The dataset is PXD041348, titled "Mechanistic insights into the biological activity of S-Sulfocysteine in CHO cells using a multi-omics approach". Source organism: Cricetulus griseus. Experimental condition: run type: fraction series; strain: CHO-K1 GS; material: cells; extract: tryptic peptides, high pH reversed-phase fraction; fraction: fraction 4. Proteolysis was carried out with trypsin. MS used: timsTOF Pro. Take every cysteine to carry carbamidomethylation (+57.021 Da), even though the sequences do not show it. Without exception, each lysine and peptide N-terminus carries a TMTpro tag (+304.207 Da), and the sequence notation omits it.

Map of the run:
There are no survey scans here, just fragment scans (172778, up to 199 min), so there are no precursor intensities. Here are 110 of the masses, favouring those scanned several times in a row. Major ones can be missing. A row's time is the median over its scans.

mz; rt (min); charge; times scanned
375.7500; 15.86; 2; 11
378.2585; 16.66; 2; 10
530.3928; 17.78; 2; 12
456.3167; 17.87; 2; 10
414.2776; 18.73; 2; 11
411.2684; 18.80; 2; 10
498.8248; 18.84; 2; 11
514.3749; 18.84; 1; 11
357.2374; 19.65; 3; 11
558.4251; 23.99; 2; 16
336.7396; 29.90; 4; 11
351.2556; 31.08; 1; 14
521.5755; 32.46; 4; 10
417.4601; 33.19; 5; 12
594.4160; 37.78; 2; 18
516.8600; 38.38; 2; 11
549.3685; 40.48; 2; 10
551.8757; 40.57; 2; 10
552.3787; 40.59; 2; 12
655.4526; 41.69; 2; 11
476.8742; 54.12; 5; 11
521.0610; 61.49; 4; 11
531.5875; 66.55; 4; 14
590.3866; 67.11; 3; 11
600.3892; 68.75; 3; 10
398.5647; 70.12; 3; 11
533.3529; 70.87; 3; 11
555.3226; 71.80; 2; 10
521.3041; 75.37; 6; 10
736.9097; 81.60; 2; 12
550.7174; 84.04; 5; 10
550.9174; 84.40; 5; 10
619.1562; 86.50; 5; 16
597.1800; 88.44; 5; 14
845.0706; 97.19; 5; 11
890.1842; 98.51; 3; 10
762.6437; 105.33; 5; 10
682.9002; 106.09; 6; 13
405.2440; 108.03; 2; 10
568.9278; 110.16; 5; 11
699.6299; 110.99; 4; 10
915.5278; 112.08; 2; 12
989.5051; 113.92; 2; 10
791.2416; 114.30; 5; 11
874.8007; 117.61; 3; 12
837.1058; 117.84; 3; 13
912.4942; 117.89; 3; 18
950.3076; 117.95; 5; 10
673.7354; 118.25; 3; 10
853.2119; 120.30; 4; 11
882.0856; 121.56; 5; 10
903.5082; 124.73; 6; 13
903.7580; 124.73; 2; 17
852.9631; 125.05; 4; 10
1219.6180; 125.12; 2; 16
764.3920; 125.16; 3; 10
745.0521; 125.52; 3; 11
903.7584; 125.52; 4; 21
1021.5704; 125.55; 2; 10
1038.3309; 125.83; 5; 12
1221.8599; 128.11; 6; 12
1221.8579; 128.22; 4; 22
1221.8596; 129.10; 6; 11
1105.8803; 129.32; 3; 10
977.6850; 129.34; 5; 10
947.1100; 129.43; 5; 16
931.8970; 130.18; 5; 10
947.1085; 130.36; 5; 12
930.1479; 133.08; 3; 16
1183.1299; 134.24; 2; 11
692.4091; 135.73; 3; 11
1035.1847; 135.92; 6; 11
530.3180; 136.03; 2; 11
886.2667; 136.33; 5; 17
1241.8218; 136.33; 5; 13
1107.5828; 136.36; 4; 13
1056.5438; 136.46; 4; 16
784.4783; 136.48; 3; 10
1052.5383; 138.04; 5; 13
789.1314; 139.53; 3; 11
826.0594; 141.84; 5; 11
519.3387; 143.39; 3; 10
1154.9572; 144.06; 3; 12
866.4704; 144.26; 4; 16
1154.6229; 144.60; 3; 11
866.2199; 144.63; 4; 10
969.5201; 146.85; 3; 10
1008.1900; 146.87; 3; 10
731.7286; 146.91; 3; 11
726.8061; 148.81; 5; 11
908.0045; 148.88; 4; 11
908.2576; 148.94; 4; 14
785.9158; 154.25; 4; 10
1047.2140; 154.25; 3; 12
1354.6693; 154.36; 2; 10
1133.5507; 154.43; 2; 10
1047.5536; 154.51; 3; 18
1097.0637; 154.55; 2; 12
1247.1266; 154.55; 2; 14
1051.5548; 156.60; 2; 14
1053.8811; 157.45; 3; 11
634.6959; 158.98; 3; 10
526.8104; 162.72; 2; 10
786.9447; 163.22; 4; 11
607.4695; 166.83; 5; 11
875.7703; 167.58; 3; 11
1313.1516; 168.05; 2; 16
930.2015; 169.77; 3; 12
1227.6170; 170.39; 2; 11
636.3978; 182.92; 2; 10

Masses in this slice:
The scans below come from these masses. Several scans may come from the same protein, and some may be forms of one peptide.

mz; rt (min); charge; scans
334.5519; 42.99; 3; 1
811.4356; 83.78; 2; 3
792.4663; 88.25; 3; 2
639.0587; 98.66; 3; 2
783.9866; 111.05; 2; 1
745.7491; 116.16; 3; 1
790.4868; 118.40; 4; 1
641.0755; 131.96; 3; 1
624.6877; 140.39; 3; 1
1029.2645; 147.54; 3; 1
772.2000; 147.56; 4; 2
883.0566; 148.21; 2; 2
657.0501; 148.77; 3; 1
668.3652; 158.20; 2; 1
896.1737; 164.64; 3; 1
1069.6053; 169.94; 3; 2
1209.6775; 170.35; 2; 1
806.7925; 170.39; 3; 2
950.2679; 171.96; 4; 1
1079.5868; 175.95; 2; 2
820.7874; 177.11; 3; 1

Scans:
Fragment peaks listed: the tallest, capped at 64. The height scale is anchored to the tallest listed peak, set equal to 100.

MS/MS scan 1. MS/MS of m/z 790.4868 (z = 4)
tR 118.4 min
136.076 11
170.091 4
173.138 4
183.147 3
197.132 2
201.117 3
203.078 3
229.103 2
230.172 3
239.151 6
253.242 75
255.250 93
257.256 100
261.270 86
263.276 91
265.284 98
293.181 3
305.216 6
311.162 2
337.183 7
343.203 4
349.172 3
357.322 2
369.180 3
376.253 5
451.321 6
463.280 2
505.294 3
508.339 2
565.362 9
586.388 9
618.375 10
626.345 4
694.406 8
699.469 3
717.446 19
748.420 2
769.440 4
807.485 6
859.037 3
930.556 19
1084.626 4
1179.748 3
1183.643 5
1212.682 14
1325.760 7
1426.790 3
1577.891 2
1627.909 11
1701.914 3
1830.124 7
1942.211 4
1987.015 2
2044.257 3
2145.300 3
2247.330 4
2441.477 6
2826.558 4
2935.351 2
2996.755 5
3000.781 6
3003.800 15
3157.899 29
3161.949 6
Matches:
1) AEIVPVTTTILDDKGNKK | very likely, 90%
What each peak is:
| m/z | ion |
|---|---|
| 451.321 | y1 |
| 1830.124 | y8 |
| 2044.257 | y10 |
| 2145.300 | y11 |
| 376.253 | b1 |
| 505.294 | b2 |
| 618.375 | b3 |
| 717.446 | b4 |
| 305.216 | tag ion |

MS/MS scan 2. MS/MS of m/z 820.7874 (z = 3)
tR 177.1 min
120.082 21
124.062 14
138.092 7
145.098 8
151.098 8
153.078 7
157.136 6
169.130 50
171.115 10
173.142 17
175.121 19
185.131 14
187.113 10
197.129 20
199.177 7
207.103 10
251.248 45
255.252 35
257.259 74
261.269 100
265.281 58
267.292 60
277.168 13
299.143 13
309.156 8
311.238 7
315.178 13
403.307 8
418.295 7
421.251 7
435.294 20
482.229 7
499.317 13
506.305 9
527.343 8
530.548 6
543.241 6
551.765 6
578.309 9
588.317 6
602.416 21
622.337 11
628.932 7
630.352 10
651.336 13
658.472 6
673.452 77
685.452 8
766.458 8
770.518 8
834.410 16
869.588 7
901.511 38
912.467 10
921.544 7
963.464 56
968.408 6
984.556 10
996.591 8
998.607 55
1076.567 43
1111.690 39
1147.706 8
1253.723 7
Matches:
1) DTTPDELLSAVLTAVLQDVR | very likely, 90%
What each peak is:
| m/z | ion |
|---|---|
| 175.121 | y1 |
| 630.352 | y5 |
| 901.511 | y8 |
| 622.337 | b3 |
| 834.410 | b5 |
| 963.464 | b6 |
| 996.591 | y9-H2O |
| 1253.723 | y12-H2O |

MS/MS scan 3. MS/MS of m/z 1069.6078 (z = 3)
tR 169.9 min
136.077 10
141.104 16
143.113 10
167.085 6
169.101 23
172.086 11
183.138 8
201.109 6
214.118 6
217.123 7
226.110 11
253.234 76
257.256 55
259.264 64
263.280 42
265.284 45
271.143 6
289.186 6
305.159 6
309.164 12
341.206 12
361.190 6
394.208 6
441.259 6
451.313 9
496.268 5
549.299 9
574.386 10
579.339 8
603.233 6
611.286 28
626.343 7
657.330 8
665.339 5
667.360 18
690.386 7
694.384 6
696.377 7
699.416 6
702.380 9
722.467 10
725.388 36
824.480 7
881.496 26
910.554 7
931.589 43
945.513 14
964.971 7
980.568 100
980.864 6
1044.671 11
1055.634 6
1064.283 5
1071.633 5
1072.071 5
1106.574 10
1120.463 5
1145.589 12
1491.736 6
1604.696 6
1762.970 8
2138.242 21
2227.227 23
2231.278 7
Matches:
1) SYAVVGVPPDIMGIGPAYAIPAALQK | very likely, 90%
What each peak is:
| m/z | ion |
|---|---|
| 451.313 | y1 |
| 931.589 | y6 |
| 1044.671 | y7 |
| 2227.227 | y19 |
| 626.343 | b3 |
| 824.480 | b5 |
| 881.496 | b6 |
| 980.568 | b7 |
| 611.286 | int. PPDIMG |
| 136.077 | immonium Y |

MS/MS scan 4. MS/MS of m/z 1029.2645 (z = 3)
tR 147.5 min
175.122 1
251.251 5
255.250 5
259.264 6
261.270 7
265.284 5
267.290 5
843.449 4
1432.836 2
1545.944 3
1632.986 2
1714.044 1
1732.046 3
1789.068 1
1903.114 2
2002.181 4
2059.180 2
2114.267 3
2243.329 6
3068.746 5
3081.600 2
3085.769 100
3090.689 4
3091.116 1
Matches:
1) LKPEALGDISVGNVLQPGAGAIMAR | very likely, 90%
What each peak is:
| m/z | ion |
|---|---|
| 843.449 | y9 |
| 1545.944 | b9 |
| 1632.986 | b10 |
| 1732.046 | b11 |
| 1789.068 | b12 |
| 1903.114 | b13 |
| 2002.181 | b14 |
| 2243.329 | b16 |
| 1714.044 | b11-H2O |
| 3085.769 | parent |

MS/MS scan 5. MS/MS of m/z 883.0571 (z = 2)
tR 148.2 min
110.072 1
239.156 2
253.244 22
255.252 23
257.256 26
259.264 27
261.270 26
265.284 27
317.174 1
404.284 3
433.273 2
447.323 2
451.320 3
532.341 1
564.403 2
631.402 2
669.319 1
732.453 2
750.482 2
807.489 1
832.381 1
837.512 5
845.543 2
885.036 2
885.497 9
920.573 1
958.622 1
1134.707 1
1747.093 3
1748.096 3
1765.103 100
Matches:
1) QVVTLLNELK | very likely, 90%
What each peak is:
| m/z | ion |
|---|---|
| 451.320 | y1 |
| 564.403 | y2 |
| 807.489 | y4 |
| 920.573 | y5 |
| 1134.707 | y7 |
| 433.273 | b1 |
| 532.341 | b2 |
| 732.453 | b4 |
| 845.543 | b5 |
| 958.622 | b6 |
| 1765.103 | parent |

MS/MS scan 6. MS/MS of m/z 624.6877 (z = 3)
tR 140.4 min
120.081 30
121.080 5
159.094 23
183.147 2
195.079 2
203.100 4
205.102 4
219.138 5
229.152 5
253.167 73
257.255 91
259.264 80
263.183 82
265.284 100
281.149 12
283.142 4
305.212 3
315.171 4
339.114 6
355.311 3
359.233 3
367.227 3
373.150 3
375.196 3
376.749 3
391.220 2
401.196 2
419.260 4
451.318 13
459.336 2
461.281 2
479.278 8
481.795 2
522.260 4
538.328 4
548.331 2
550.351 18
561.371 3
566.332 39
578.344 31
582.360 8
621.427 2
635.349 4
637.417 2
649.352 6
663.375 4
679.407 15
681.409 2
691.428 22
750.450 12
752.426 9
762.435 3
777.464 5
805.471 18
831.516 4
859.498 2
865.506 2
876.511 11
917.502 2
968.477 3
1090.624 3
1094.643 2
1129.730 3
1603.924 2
Matches:
1) SSVINAMLWDK | near certain, 99%
What each peak is:
| m/z | ion |
|---|---|
| 451.318 | y1 |
| 752.426 | y3 |
| 865.506 | y4 |
| 479.278 | b2 |
| 578.344 | b3 |
| 691.428 | b4 |
| 805.471 | b5 |
| 876.511 | b6 |
| 548.331 | y2-H2O |
| 550.351 | a3 |
| 305.212 | tag ion |

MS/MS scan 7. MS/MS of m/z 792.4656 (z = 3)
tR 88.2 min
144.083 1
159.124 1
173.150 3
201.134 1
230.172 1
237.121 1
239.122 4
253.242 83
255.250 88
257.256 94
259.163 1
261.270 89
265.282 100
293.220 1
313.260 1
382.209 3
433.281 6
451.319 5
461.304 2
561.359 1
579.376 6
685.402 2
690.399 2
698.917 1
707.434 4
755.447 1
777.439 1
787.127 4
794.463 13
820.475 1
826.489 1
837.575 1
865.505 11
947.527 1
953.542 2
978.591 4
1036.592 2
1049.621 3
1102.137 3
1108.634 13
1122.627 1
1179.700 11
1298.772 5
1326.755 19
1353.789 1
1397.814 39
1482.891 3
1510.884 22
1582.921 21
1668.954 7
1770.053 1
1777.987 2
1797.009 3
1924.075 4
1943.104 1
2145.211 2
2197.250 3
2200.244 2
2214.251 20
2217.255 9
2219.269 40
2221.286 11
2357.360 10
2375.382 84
Matches:
1) QKQDAFALASQQK | near certain, 99%
What each peak is:
| m/z | ion |
|---|---|
| 451.319 | y1 |
| 579.376 | y2 |
| 707.434 | y3 |
| 794.463 | y4 |
| 865.505 | y5 |
| 978.591 | y6 |
| 1049.621 | y7 |
| 1943.104 | y12 |
| 433.281 | b1 |
| 1179.700 | b5 |
| 1326.755 | b6 |
| 1397.814 | b7 |
| 1510.884 | b8 |
| 1668.954 | b10 |
| 1797.009 | b11 |
| 690.399 | y3-NH3 |
| 777.439 | y4-NH3 |
| 837.575 | a2 |
| 1298.772 | a6 |
| 1482.891 | a8 |
| 2375.382 | parent |

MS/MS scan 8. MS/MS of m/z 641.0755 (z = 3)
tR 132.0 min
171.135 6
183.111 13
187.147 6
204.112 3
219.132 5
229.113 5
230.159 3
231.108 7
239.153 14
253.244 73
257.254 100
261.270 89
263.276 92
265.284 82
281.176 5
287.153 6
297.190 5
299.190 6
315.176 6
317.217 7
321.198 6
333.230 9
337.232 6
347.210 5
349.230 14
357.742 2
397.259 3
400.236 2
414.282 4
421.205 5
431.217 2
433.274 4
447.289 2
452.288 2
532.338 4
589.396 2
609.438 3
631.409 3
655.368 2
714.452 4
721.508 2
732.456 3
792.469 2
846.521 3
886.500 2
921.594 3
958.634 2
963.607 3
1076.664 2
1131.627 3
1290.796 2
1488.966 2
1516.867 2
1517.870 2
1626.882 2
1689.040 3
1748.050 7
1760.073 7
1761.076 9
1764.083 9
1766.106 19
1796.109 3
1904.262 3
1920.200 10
Against scan 5, this peptide measures about 156.11 Da heavier. Recurring here: scan 5's b1, b2, b4 and b6. Moved by the same mass: that scan's y4 to 963.607 (y5 here), y5 to 1076.664 (y6 here), y7 to 1290.796 (y8 here).
Matches:
1) QVVTLLNELKR | very likely, 90%
What each peak is:
| m/z | ion |
|---|---|
| 963.607 | y5 |
| 1076.664 | y6 |
| 1290.796 | y8 |
| 1488.966 | y10 |
| 433.274 | b1 |
| 532.338 | b2 |
| 631.409 | b3 |
| 732.456 | b4 |
| 958.634 | b6 |
| 714.452 | b4-H2O |

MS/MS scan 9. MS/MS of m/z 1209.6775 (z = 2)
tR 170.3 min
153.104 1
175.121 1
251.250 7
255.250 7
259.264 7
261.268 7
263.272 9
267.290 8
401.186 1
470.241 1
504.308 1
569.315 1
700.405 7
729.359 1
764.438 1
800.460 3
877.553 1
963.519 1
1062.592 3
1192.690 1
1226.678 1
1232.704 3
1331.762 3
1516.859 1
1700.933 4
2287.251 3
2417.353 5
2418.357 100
Matches:
1) IAQFLSDIPETVPLSTINR | toss-up, 60%
2) something unlisted | toss-up, 40%
What each peak is:
| m/z | ion |
|---|---|
| 175.121 | y1 |
| 800.460 | y7 |
| 1226.678 | y11 |
| 877.553 | b5 |
| 1192.690 | b8 |
| 1062.592 | b7-NH3 |
| 2418.357 | parent |

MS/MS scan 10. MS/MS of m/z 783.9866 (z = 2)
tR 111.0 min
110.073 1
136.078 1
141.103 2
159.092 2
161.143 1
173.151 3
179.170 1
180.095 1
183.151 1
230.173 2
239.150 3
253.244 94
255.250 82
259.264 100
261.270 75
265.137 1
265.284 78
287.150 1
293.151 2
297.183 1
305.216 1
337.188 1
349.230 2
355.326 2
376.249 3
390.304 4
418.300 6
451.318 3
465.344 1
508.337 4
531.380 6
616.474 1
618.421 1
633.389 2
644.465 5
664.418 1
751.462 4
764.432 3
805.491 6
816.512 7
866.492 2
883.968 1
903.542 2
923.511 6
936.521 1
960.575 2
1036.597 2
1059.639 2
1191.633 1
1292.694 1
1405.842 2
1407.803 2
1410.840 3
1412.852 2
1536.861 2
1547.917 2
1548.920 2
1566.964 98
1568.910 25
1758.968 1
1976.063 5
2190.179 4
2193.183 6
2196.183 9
Matches:
1) IILGDSGVGK | toss-up, 45%
2) LLIGDSGVGK | toss-up, 45%
Leucine and isoleucine cannot be told apart here.
What each peak is under the best match:
| m/z | ion |
|---|---|
| 451.318 | y1 |
| 508.337 | y2 |
| 664.418 | y4 |
| 751.462 | y5 |
| 866.492 | y6 |
| 923.511 | y7 |
| 1036.597 | y8 |
| 418.300 | b1 |
| 531.380 | b2 |
| 644.465 | b3 |
| 816.512 | b5 |
| 903.542 | b6 |
| 960.575 | b7 |
| 1059.639 | b8 |
| 390.304 | a1 |
| 616.474 | a3 |
| 1566.964 | parent |
| 305.216 | tag ion |

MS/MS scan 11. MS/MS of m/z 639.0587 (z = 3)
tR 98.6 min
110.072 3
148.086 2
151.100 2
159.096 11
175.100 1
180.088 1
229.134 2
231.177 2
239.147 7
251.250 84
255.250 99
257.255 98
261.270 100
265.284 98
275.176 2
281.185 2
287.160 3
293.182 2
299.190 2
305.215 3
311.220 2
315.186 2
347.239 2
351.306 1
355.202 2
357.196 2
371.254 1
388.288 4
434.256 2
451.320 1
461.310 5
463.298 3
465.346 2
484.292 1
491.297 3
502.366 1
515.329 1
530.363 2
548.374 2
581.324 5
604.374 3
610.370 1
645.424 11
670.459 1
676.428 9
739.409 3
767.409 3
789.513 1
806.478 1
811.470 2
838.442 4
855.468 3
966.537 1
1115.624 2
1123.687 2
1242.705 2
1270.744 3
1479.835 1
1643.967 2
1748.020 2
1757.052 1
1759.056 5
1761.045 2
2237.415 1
Matches:
1) EFWAKPKP | very likely, 90%
What each peak is:
| m/z | ion |
|---|---|
| 548.374 | y2 |
| 645.424 | y3 |
| 434.256 | b1 |
| 581.324 | b2 |
| 767.409 | b3 |
| 838.442 | b4 |
| 1270.744 | b5 |
| 530.363 | y2-H2O |
| 739.409 | a3 |
| 305.215 | tag ion |

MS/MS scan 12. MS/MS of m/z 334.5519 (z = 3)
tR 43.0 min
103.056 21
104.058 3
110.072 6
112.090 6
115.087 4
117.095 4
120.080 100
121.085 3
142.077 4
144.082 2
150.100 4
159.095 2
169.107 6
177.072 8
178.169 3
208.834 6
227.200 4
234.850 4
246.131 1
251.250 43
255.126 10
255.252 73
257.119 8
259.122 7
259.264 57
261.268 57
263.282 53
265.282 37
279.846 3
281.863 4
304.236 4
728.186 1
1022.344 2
Matches: no reliable match

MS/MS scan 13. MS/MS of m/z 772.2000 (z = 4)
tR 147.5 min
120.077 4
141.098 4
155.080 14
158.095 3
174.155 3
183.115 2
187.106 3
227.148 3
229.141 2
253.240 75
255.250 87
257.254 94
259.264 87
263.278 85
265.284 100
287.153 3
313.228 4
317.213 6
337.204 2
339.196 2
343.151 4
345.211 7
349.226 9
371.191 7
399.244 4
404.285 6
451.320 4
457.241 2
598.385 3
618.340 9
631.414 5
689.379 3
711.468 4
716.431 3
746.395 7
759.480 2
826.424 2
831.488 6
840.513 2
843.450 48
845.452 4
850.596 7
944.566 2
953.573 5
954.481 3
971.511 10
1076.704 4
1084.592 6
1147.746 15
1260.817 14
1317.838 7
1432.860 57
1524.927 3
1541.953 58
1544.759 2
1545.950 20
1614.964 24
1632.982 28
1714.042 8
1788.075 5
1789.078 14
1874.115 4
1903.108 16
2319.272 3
The same neutral mass as scan 4, in a different charge state and at about the same time. The peaks in common include that scan's b9, b10, b12, b13 and y9.
Matches:
1) LKPEALGDISVGNVLQPGAGAIMAR | near certain, 99%
What each peak is:
| m/z | ion |
|---|---|
| 618.340 | y6 |
| 689.379 | y7 |
| 746.395 | y8 |
| 843.450 | y9 |
| 971.511 | y10 |
| 1084.592 | y11 |
| 850.596 | b2 |
| 1076.704 | b4 |
| 1147.746 | b5 |
| 1260.817 | b6 |
| 1317.838 | b7 |
| 1432.860 | b8 |
| 1545.950 | b9 |
| 1632.982 | b10 |
| 1789.078 | b12 |
| 1903.108 | b13 |
| 158.095 | y1-NH3 |
| 826.424 | y9-NH3 |
| 954.481 | y10-NH3 |
| 1614.964 | b10-H2O |
| 1714.042 | b11-H2O |
| 371.191 | int. EALG |
Likely co-fragmented peptide: VNLAELFK (2+), giving y1 451.320, y2 598.385, b3 631.414, y3 711.468, b5 831.488, y4 840.513

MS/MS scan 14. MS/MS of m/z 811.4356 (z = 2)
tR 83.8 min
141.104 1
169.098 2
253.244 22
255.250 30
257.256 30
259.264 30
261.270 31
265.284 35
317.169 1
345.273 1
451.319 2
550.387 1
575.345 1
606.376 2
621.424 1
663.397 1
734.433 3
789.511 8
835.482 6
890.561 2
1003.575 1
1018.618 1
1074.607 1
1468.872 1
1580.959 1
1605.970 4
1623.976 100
Matches:
1) AQAWCYSK | very likely, 90%
What each peak is:
| m/z | ion |
|---|---|
| 451.319 | y1 |
| 575.345 | b3 |

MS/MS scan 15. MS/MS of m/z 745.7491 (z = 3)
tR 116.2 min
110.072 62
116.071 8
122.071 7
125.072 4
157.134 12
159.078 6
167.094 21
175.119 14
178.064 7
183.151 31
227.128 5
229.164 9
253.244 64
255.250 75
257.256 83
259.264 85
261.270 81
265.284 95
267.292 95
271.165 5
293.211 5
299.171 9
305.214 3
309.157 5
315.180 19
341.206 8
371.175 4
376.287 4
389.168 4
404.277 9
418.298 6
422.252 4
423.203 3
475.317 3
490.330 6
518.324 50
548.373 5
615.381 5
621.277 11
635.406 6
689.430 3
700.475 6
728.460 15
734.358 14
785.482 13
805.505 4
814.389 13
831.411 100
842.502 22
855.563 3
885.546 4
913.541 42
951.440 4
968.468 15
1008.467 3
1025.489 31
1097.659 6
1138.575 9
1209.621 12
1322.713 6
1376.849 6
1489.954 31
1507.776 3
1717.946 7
Matches:
1) VNPLGGAIALGHPLGCTGAR | near certain, 99%
What each peak is:
| m/z | ion |
|---|---|
| 175.119 | y1 |
| 621.277 | y6 |
| 734.358 | y7 |
| 831.411 | y8 |
| 968.468 | y9 |
| 1025.489 | y10 |
| 1138.575 | y11 |
| 1209.621 | y12 |
| 1507.776 | y16 |
| 404.277 | b1 |
| 518.324 | b2 |
| 615.381 | b3 |
| 728.460 | b4 |
| 785.482 | b5 |
| 842.502 | b6 |
| 913.541 | b7 |
| 1097.659 | b9 |
| 814.389 | y8-NH3 |
| 951.440 | y9-NH3 |
| 1008.467 | y10-NH3 |
| 376.287 | a1 |
| 490.330 | a2 |
| 885.546 | a7 |
| 299.171 | int. LGGA |
| 110.072 | immonium H |
| 305.214 | tag ion |

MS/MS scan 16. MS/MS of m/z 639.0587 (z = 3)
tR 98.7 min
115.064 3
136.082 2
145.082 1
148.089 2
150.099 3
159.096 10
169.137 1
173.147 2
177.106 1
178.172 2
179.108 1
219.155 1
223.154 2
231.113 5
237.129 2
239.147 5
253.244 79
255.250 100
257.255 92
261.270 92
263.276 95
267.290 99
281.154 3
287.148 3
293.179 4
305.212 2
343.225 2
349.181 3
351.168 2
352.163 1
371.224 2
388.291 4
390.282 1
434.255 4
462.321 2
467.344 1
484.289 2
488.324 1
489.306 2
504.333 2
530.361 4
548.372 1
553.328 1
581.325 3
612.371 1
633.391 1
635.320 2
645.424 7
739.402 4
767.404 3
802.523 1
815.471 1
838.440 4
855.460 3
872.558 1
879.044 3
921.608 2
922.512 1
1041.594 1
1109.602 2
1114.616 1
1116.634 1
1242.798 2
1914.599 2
The same precursor as scan 11 and at about the same time. Shared peaks include scan 11's b1, b2, b3, b4, y2 and y3.
Matches:
1) EFWAKPKP | very likely, 90%
What each peak is:
| m/z | ion |
|---|---|
| 548.372 | y2 |
| 645.424 | y3 |
| 434.255 | b1 |
| 581.325 | b2 |
| 767.404 | b3 |
| 838.440 | b4 |
| 530.361 | y2-H2O |
| 553.328 | a2 |
| 739.402 | a3 |
| 305.212 | tag ion |

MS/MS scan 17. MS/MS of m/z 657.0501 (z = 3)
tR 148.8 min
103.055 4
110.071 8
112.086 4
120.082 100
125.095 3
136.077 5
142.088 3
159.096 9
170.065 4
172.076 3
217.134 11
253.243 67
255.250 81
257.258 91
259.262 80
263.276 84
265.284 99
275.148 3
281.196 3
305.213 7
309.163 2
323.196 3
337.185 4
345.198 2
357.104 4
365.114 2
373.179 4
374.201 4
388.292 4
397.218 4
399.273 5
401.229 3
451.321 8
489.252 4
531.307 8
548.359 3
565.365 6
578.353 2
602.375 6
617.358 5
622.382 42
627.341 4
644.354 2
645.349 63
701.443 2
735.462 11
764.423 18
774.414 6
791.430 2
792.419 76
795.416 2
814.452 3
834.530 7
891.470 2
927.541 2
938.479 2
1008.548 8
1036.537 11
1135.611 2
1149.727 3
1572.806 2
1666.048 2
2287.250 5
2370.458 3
Matches:
1) PENFPFVVLGNK | near certain, 99%
What each peak is:
| m/z | ion |
|---|---|
| 451.321 | y1 |
| 565.365 | y2 |
| 622.382 | y3 |
| 735.462 | y4 |
| 834.530 | y5 |
| 531.307 | b2 |
| 645.349 | b3 |
| 792.419 | b4 |
| 1036.537 | b6 |
| 1135.611 | b7 |
| 627.341 | b3-H2O |
| 774.414 | b4-H2O |
| 617.358 | a3 |
| 764.423 | a4 |
| 1008.548 | a6 |
| 120.082 | immonium F |
| 305.213 | tag ion |

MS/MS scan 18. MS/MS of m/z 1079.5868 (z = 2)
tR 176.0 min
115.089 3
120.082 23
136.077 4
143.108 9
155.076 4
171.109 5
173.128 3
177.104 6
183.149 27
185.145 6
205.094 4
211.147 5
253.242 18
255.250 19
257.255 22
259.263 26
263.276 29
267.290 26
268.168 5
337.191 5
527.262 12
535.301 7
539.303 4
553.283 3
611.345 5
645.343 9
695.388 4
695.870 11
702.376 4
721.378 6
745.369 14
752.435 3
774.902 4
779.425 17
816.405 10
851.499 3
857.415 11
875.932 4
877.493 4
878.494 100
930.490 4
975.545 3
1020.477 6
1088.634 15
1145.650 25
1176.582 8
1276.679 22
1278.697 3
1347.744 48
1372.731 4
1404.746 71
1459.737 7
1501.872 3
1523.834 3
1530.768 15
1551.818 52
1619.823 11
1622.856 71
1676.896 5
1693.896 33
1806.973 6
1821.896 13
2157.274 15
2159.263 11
Matches:
1) ETPFVPIGMAGFAAIVAY | near certain, 99%
What each peak is:
| m/z | ion |
|---|---|
| 535.301 | b2 |
| 779.425 | b4 |
| 878.494 | b5 |
| 975.545 | b6 |
| 1088.634 | b7 |
| 1145.650 | b8 |
| 1276.679 | b9 |
| 1404.746 | b11 |
| 1551.818 | b12 |
| 1622.856 | b13 |
| 1693.896 | b14 |
| 1806.973 | b15 |
| 527.262 | int. PIGMAG |
| 120.082 | immonium F |
| 136.077 | immonium Y |

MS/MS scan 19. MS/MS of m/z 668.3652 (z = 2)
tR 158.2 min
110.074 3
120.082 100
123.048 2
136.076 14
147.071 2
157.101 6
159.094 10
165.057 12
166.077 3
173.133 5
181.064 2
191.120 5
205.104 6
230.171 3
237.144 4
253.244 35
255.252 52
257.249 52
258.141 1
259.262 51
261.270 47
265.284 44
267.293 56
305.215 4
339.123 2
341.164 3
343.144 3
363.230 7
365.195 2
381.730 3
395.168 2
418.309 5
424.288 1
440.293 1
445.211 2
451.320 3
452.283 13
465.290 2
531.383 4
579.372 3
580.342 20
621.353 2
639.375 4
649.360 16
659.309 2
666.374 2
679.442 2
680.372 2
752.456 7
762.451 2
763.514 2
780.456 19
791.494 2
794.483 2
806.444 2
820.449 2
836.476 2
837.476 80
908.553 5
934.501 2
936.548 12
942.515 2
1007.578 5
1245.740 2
Matches:
1) FQSLGVAFY | near certain, 98%
What each peak is:
| m/z | ion |
|---|---|
| 452.283 | b1 |
| 580.342 | b2 |
| 780.456 | b4 |
| 837.476 | b5 |
| 936.548 | b6 |
| 1007.578 | b7 |
| 649.360 | b3-H2O |
| 762.451 | b4-H2O |
| 820.449 | b5-NH3 |
| 424.288 | a1 |
| 639.375 | a3 |
| 908.553 | a6 |
| 120.082 | immonium F |
| 136.076 | immonium Y |
| 305.215 | tag ion |

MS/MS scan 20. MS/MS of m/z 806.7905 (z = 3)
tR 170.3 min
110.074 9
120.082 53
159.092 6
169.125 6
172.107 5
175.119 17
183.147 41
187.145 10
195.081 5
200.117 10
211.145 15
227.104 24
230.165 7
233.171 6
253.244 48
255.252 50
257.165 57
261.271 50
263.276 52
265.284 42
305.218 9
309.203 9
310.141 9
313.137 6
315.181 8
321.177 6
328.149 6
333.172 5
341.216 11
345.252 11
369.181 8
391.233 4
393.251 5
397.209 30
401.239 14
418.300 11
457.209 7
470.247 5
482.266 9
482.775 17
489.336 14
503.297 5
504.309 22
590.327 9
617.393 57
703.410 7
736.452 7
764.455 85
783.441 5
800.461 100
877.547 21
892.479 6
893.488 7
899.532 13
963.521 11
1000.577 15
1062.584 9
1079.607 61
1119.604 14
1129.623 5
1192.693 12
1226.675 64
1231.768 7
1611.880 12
Matches:
1) IAQFLSDIPETVPLSTINR | near certain, 99%
What each peak is:
| m/z | ion |
|---|---|
| 175.119 | y1 |
| 503.297 | y4 |
| 590.327 | y5 |
| 703.410 | y6 |
| 800.461 | y7 |
| 899.532 | y8 |
| 1000.577 | y9 |
| 1129.623 | y10 |
| 1226.675 | y11 |
| 418.300 | b1 |
| 489.336 | b2 |
| 617.393 | b3 |
| 877.547 | b5 |
| 1079.607 | b7 |
| 1192.693 | b8 |
| 783.441 | y7-NH3 |
| 892.479 | y16-H2O++ |
| 1062.584 | b7-NH3 |
| 211.145 | int. IP |
| 227.104 | int. PE |
| 310.141 | int. PET-H2O |
| 328.149 | int. PET |
| 120.082 | immonium F |

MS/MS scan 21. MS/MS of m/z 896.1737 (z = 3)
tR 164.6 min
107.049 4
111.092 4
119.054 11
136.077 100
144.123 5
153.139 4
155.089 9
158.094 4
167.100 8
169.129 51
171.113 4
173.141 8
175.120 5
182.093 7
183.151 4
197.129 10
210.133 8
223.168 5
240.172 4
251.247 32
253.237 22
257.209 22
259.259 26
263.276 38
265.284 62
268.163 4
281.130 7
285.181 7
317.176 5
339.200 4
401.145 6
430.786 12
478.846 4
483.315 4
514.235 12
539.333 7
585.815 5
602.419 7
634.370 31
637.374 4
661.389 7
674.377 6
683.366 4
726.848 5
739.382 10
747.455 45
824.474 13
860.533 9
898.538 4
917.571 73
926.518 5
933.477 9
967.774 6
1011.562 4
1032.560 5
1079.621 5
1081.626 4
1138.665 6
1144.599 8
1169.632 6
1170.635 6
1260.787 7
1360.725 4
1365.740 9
Matches:
1) SEILLGYLGAPVASSTGLNGPLPR | very likely, 90%
What each peak is:
| m/z | ion |
|---|---|
| 175.120 | y1 |
| 539.333 | y5 |
| 1011.562 | y10 |
| 1169.632 | y12 |
| 1365.740 | y14 |
| 683.366 | y14++ |
| 634.370 | b3 |
| 747.455 | b4 |
| 860.533 | b5 |
| 917.571 | b6 |
| 158.094 | y1-NH3 |
| 674.377 | y14-H2O++ |
| 339.200 | int. LGAP |
| 136.077 | immonium Y |
| 1170.635 | y12 13C |

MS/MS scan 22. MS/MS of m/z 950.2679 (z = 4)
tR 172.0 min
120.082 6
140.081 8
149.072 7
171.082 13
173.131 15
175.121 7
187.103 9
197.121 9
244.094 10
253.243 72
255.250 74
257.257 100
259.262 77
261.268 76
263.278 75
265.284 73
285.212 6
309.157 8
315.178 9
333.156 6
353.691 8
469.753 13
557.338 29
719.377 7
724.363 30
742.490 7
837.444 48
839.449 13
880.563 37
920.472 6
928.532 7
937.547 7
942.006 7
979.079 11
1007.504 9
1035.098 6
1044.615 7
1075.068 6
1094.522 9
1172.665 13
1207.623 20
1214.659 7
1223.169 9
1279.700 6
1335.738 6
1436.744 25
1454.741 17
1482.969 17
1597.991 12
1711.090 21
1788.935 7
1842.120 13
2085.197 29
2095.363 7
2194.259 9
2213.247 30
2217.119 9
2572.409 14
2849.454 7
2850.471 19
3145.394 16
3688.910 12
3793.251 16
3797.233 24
Matches:
1) CSTAITSSLQTMQQDMIDGLKPLLPVSVR | near certain, 99%
What each peak is:
| m/z | ion |
|---|---|
| 175.121 | y1 |
| 557.338 | y5 |
| 880.563 | y8 |
| 1482.969 | y11 |
| 1597.991 | y12 |
| 1711.090 | y13 |
| 1842.120 | y14 |
| 979.079 | y15++ |
| 2085.197 | y16 |
| 2213.247 | y17 |
| 1172.665 | y18++ |
| 1223.169 | y19++ |
| 724.363 | b4 |
| 837.444 | b5 |
| 1454.741 | b11 |
| 1214.659 | y19-NH3++ |
| 920.472 | b6-H2O |
| 1007.504 | b7-H2O |
| 1207.623 | b9-H2O |
| 1436.744 | b11-H2O |

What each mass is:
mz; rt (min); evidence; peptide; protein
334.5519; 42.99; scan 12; unassigned; -
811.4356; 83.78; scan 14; AQAWCYSK; Rab7a
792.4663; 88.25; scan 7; QKQDAFALASQQK; 3-ketoacyl-CoA thiolase B, peroxisomal (G3HQV4)
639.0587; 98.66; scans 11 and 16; EFWAKPKP; Hypoxia induced protein, domain containing protein (A0A061I779)
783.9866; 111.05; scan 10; IILGDSGVGK (I or L uncertain); Rab7a
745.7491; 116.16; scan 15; VNPLGGAIALGHPLGCTGAR; 3-ketoacyl-CoA thiolase B, peroxisomal (G3HQV4)
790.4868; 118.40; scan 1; AEIVPVTTTILDDKGNKK; 3-ketoacyl-CoA thiolase B, peroxisomal (G3HQV4)
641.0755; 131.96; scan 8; QVVTLLNELKR; 3-ketoacyl-CoA thiolase B, peroxisomal (G3HQV4)
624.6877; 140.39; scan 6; SSVINAMLWDK; a variant or close relative of Procollagen-lysine,2-oxoglutarate 5-dioxygenase 1 (A0A061II70)
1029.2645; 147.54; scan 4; LKPEALGDISVGNVLQPGAGAIMAR; 3-ketoacyl-CoA thiolase B, peroxisomal (G3HQV4)
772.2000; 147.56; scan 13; LKPEALGDISVGNVLQPGAGAIMAR; 3-ketoacyl-CoA thiolase B, peroxisomal (G3HQV4)
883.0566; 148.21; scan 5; QVVTLLNELK; 3-ketoacyl-CoA thiolase B, peroxisomal (G3HQV4)
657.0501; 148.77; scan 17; PENFPFVVLGNK; Rab7a
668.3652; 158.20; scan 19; FQSLGVAFY; Rab7a
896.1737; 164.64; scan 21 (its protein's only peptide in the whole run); SEILLGYLGAPVASSTGLNGPLPR; Miga2 (rests on one peptide)
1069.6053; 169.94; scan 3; SYAVVGVPPDIMGIGPAYAIPAALQK; 3-ketoacyl-CoA thiolase B, peroxisomal (G3HQV4)
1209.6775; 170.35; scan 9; IAQFLSDIPETVPLSTINR (uncertain); 3-ketoacyl-CoA thiolase B, peroxisomal (G3HQV4), if the peptide is right
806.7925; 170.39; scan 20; IAQFLSDIPETVPLSTINR; 3-ketoacyl-CoA thiolase B, peroxisomal (G3HQV4)
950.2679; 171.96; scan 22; CSTAITSSLQTMQQDMIDGLKPLLPVSVR; Procollagen-lysine,2-oxoglutarate 5-dioxygenase 1 (A0A061II70)
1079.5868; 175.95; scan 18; ETPFVPIGMAGFAAIVAY; Hypoxia induced protein, domain containing protein (A0A061I779)
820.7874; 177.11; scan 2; DTTPDELLSAVLTAVLQDVR; 3-ketoacyl-CoA thiolase B, peroxisomal (G3HQV4)

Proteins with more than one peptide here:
- Scans 1, 2, 3, 4, 5, 7, 8, 13, 15 and 20: 9 peptides of 3-ketoacyl-CoA thiolase B, peroxisomal (I79_013210, G3HQV4). These scans cover residues 6-69, 145-157, 169-186, 254-279 and 314-344 of its 372 residues. Scan 9 may belong here too.
- Scans 6 and 22: 2 peptides of Procollagen-lysine,2-oxoglutarate 5-dioxygenase 1 (H671_2g5902, A0A061II70) or of its close relatives.
- Scans 10, 14, 17 and 19: 4 peptides of Ras-related protein Rab-7a (Rab7a, G3HID1). These scans cover residues 12-21, 70-78, 115-126 and 139-146 of its 207 residues.
- Scans 11, 16 and 18: 2 peptides of Hypoxia induced protein, domain containing protein (H671_4g12544, A0A061I779). These scans cover residues 100-117 and 160-167 of its 167 residues.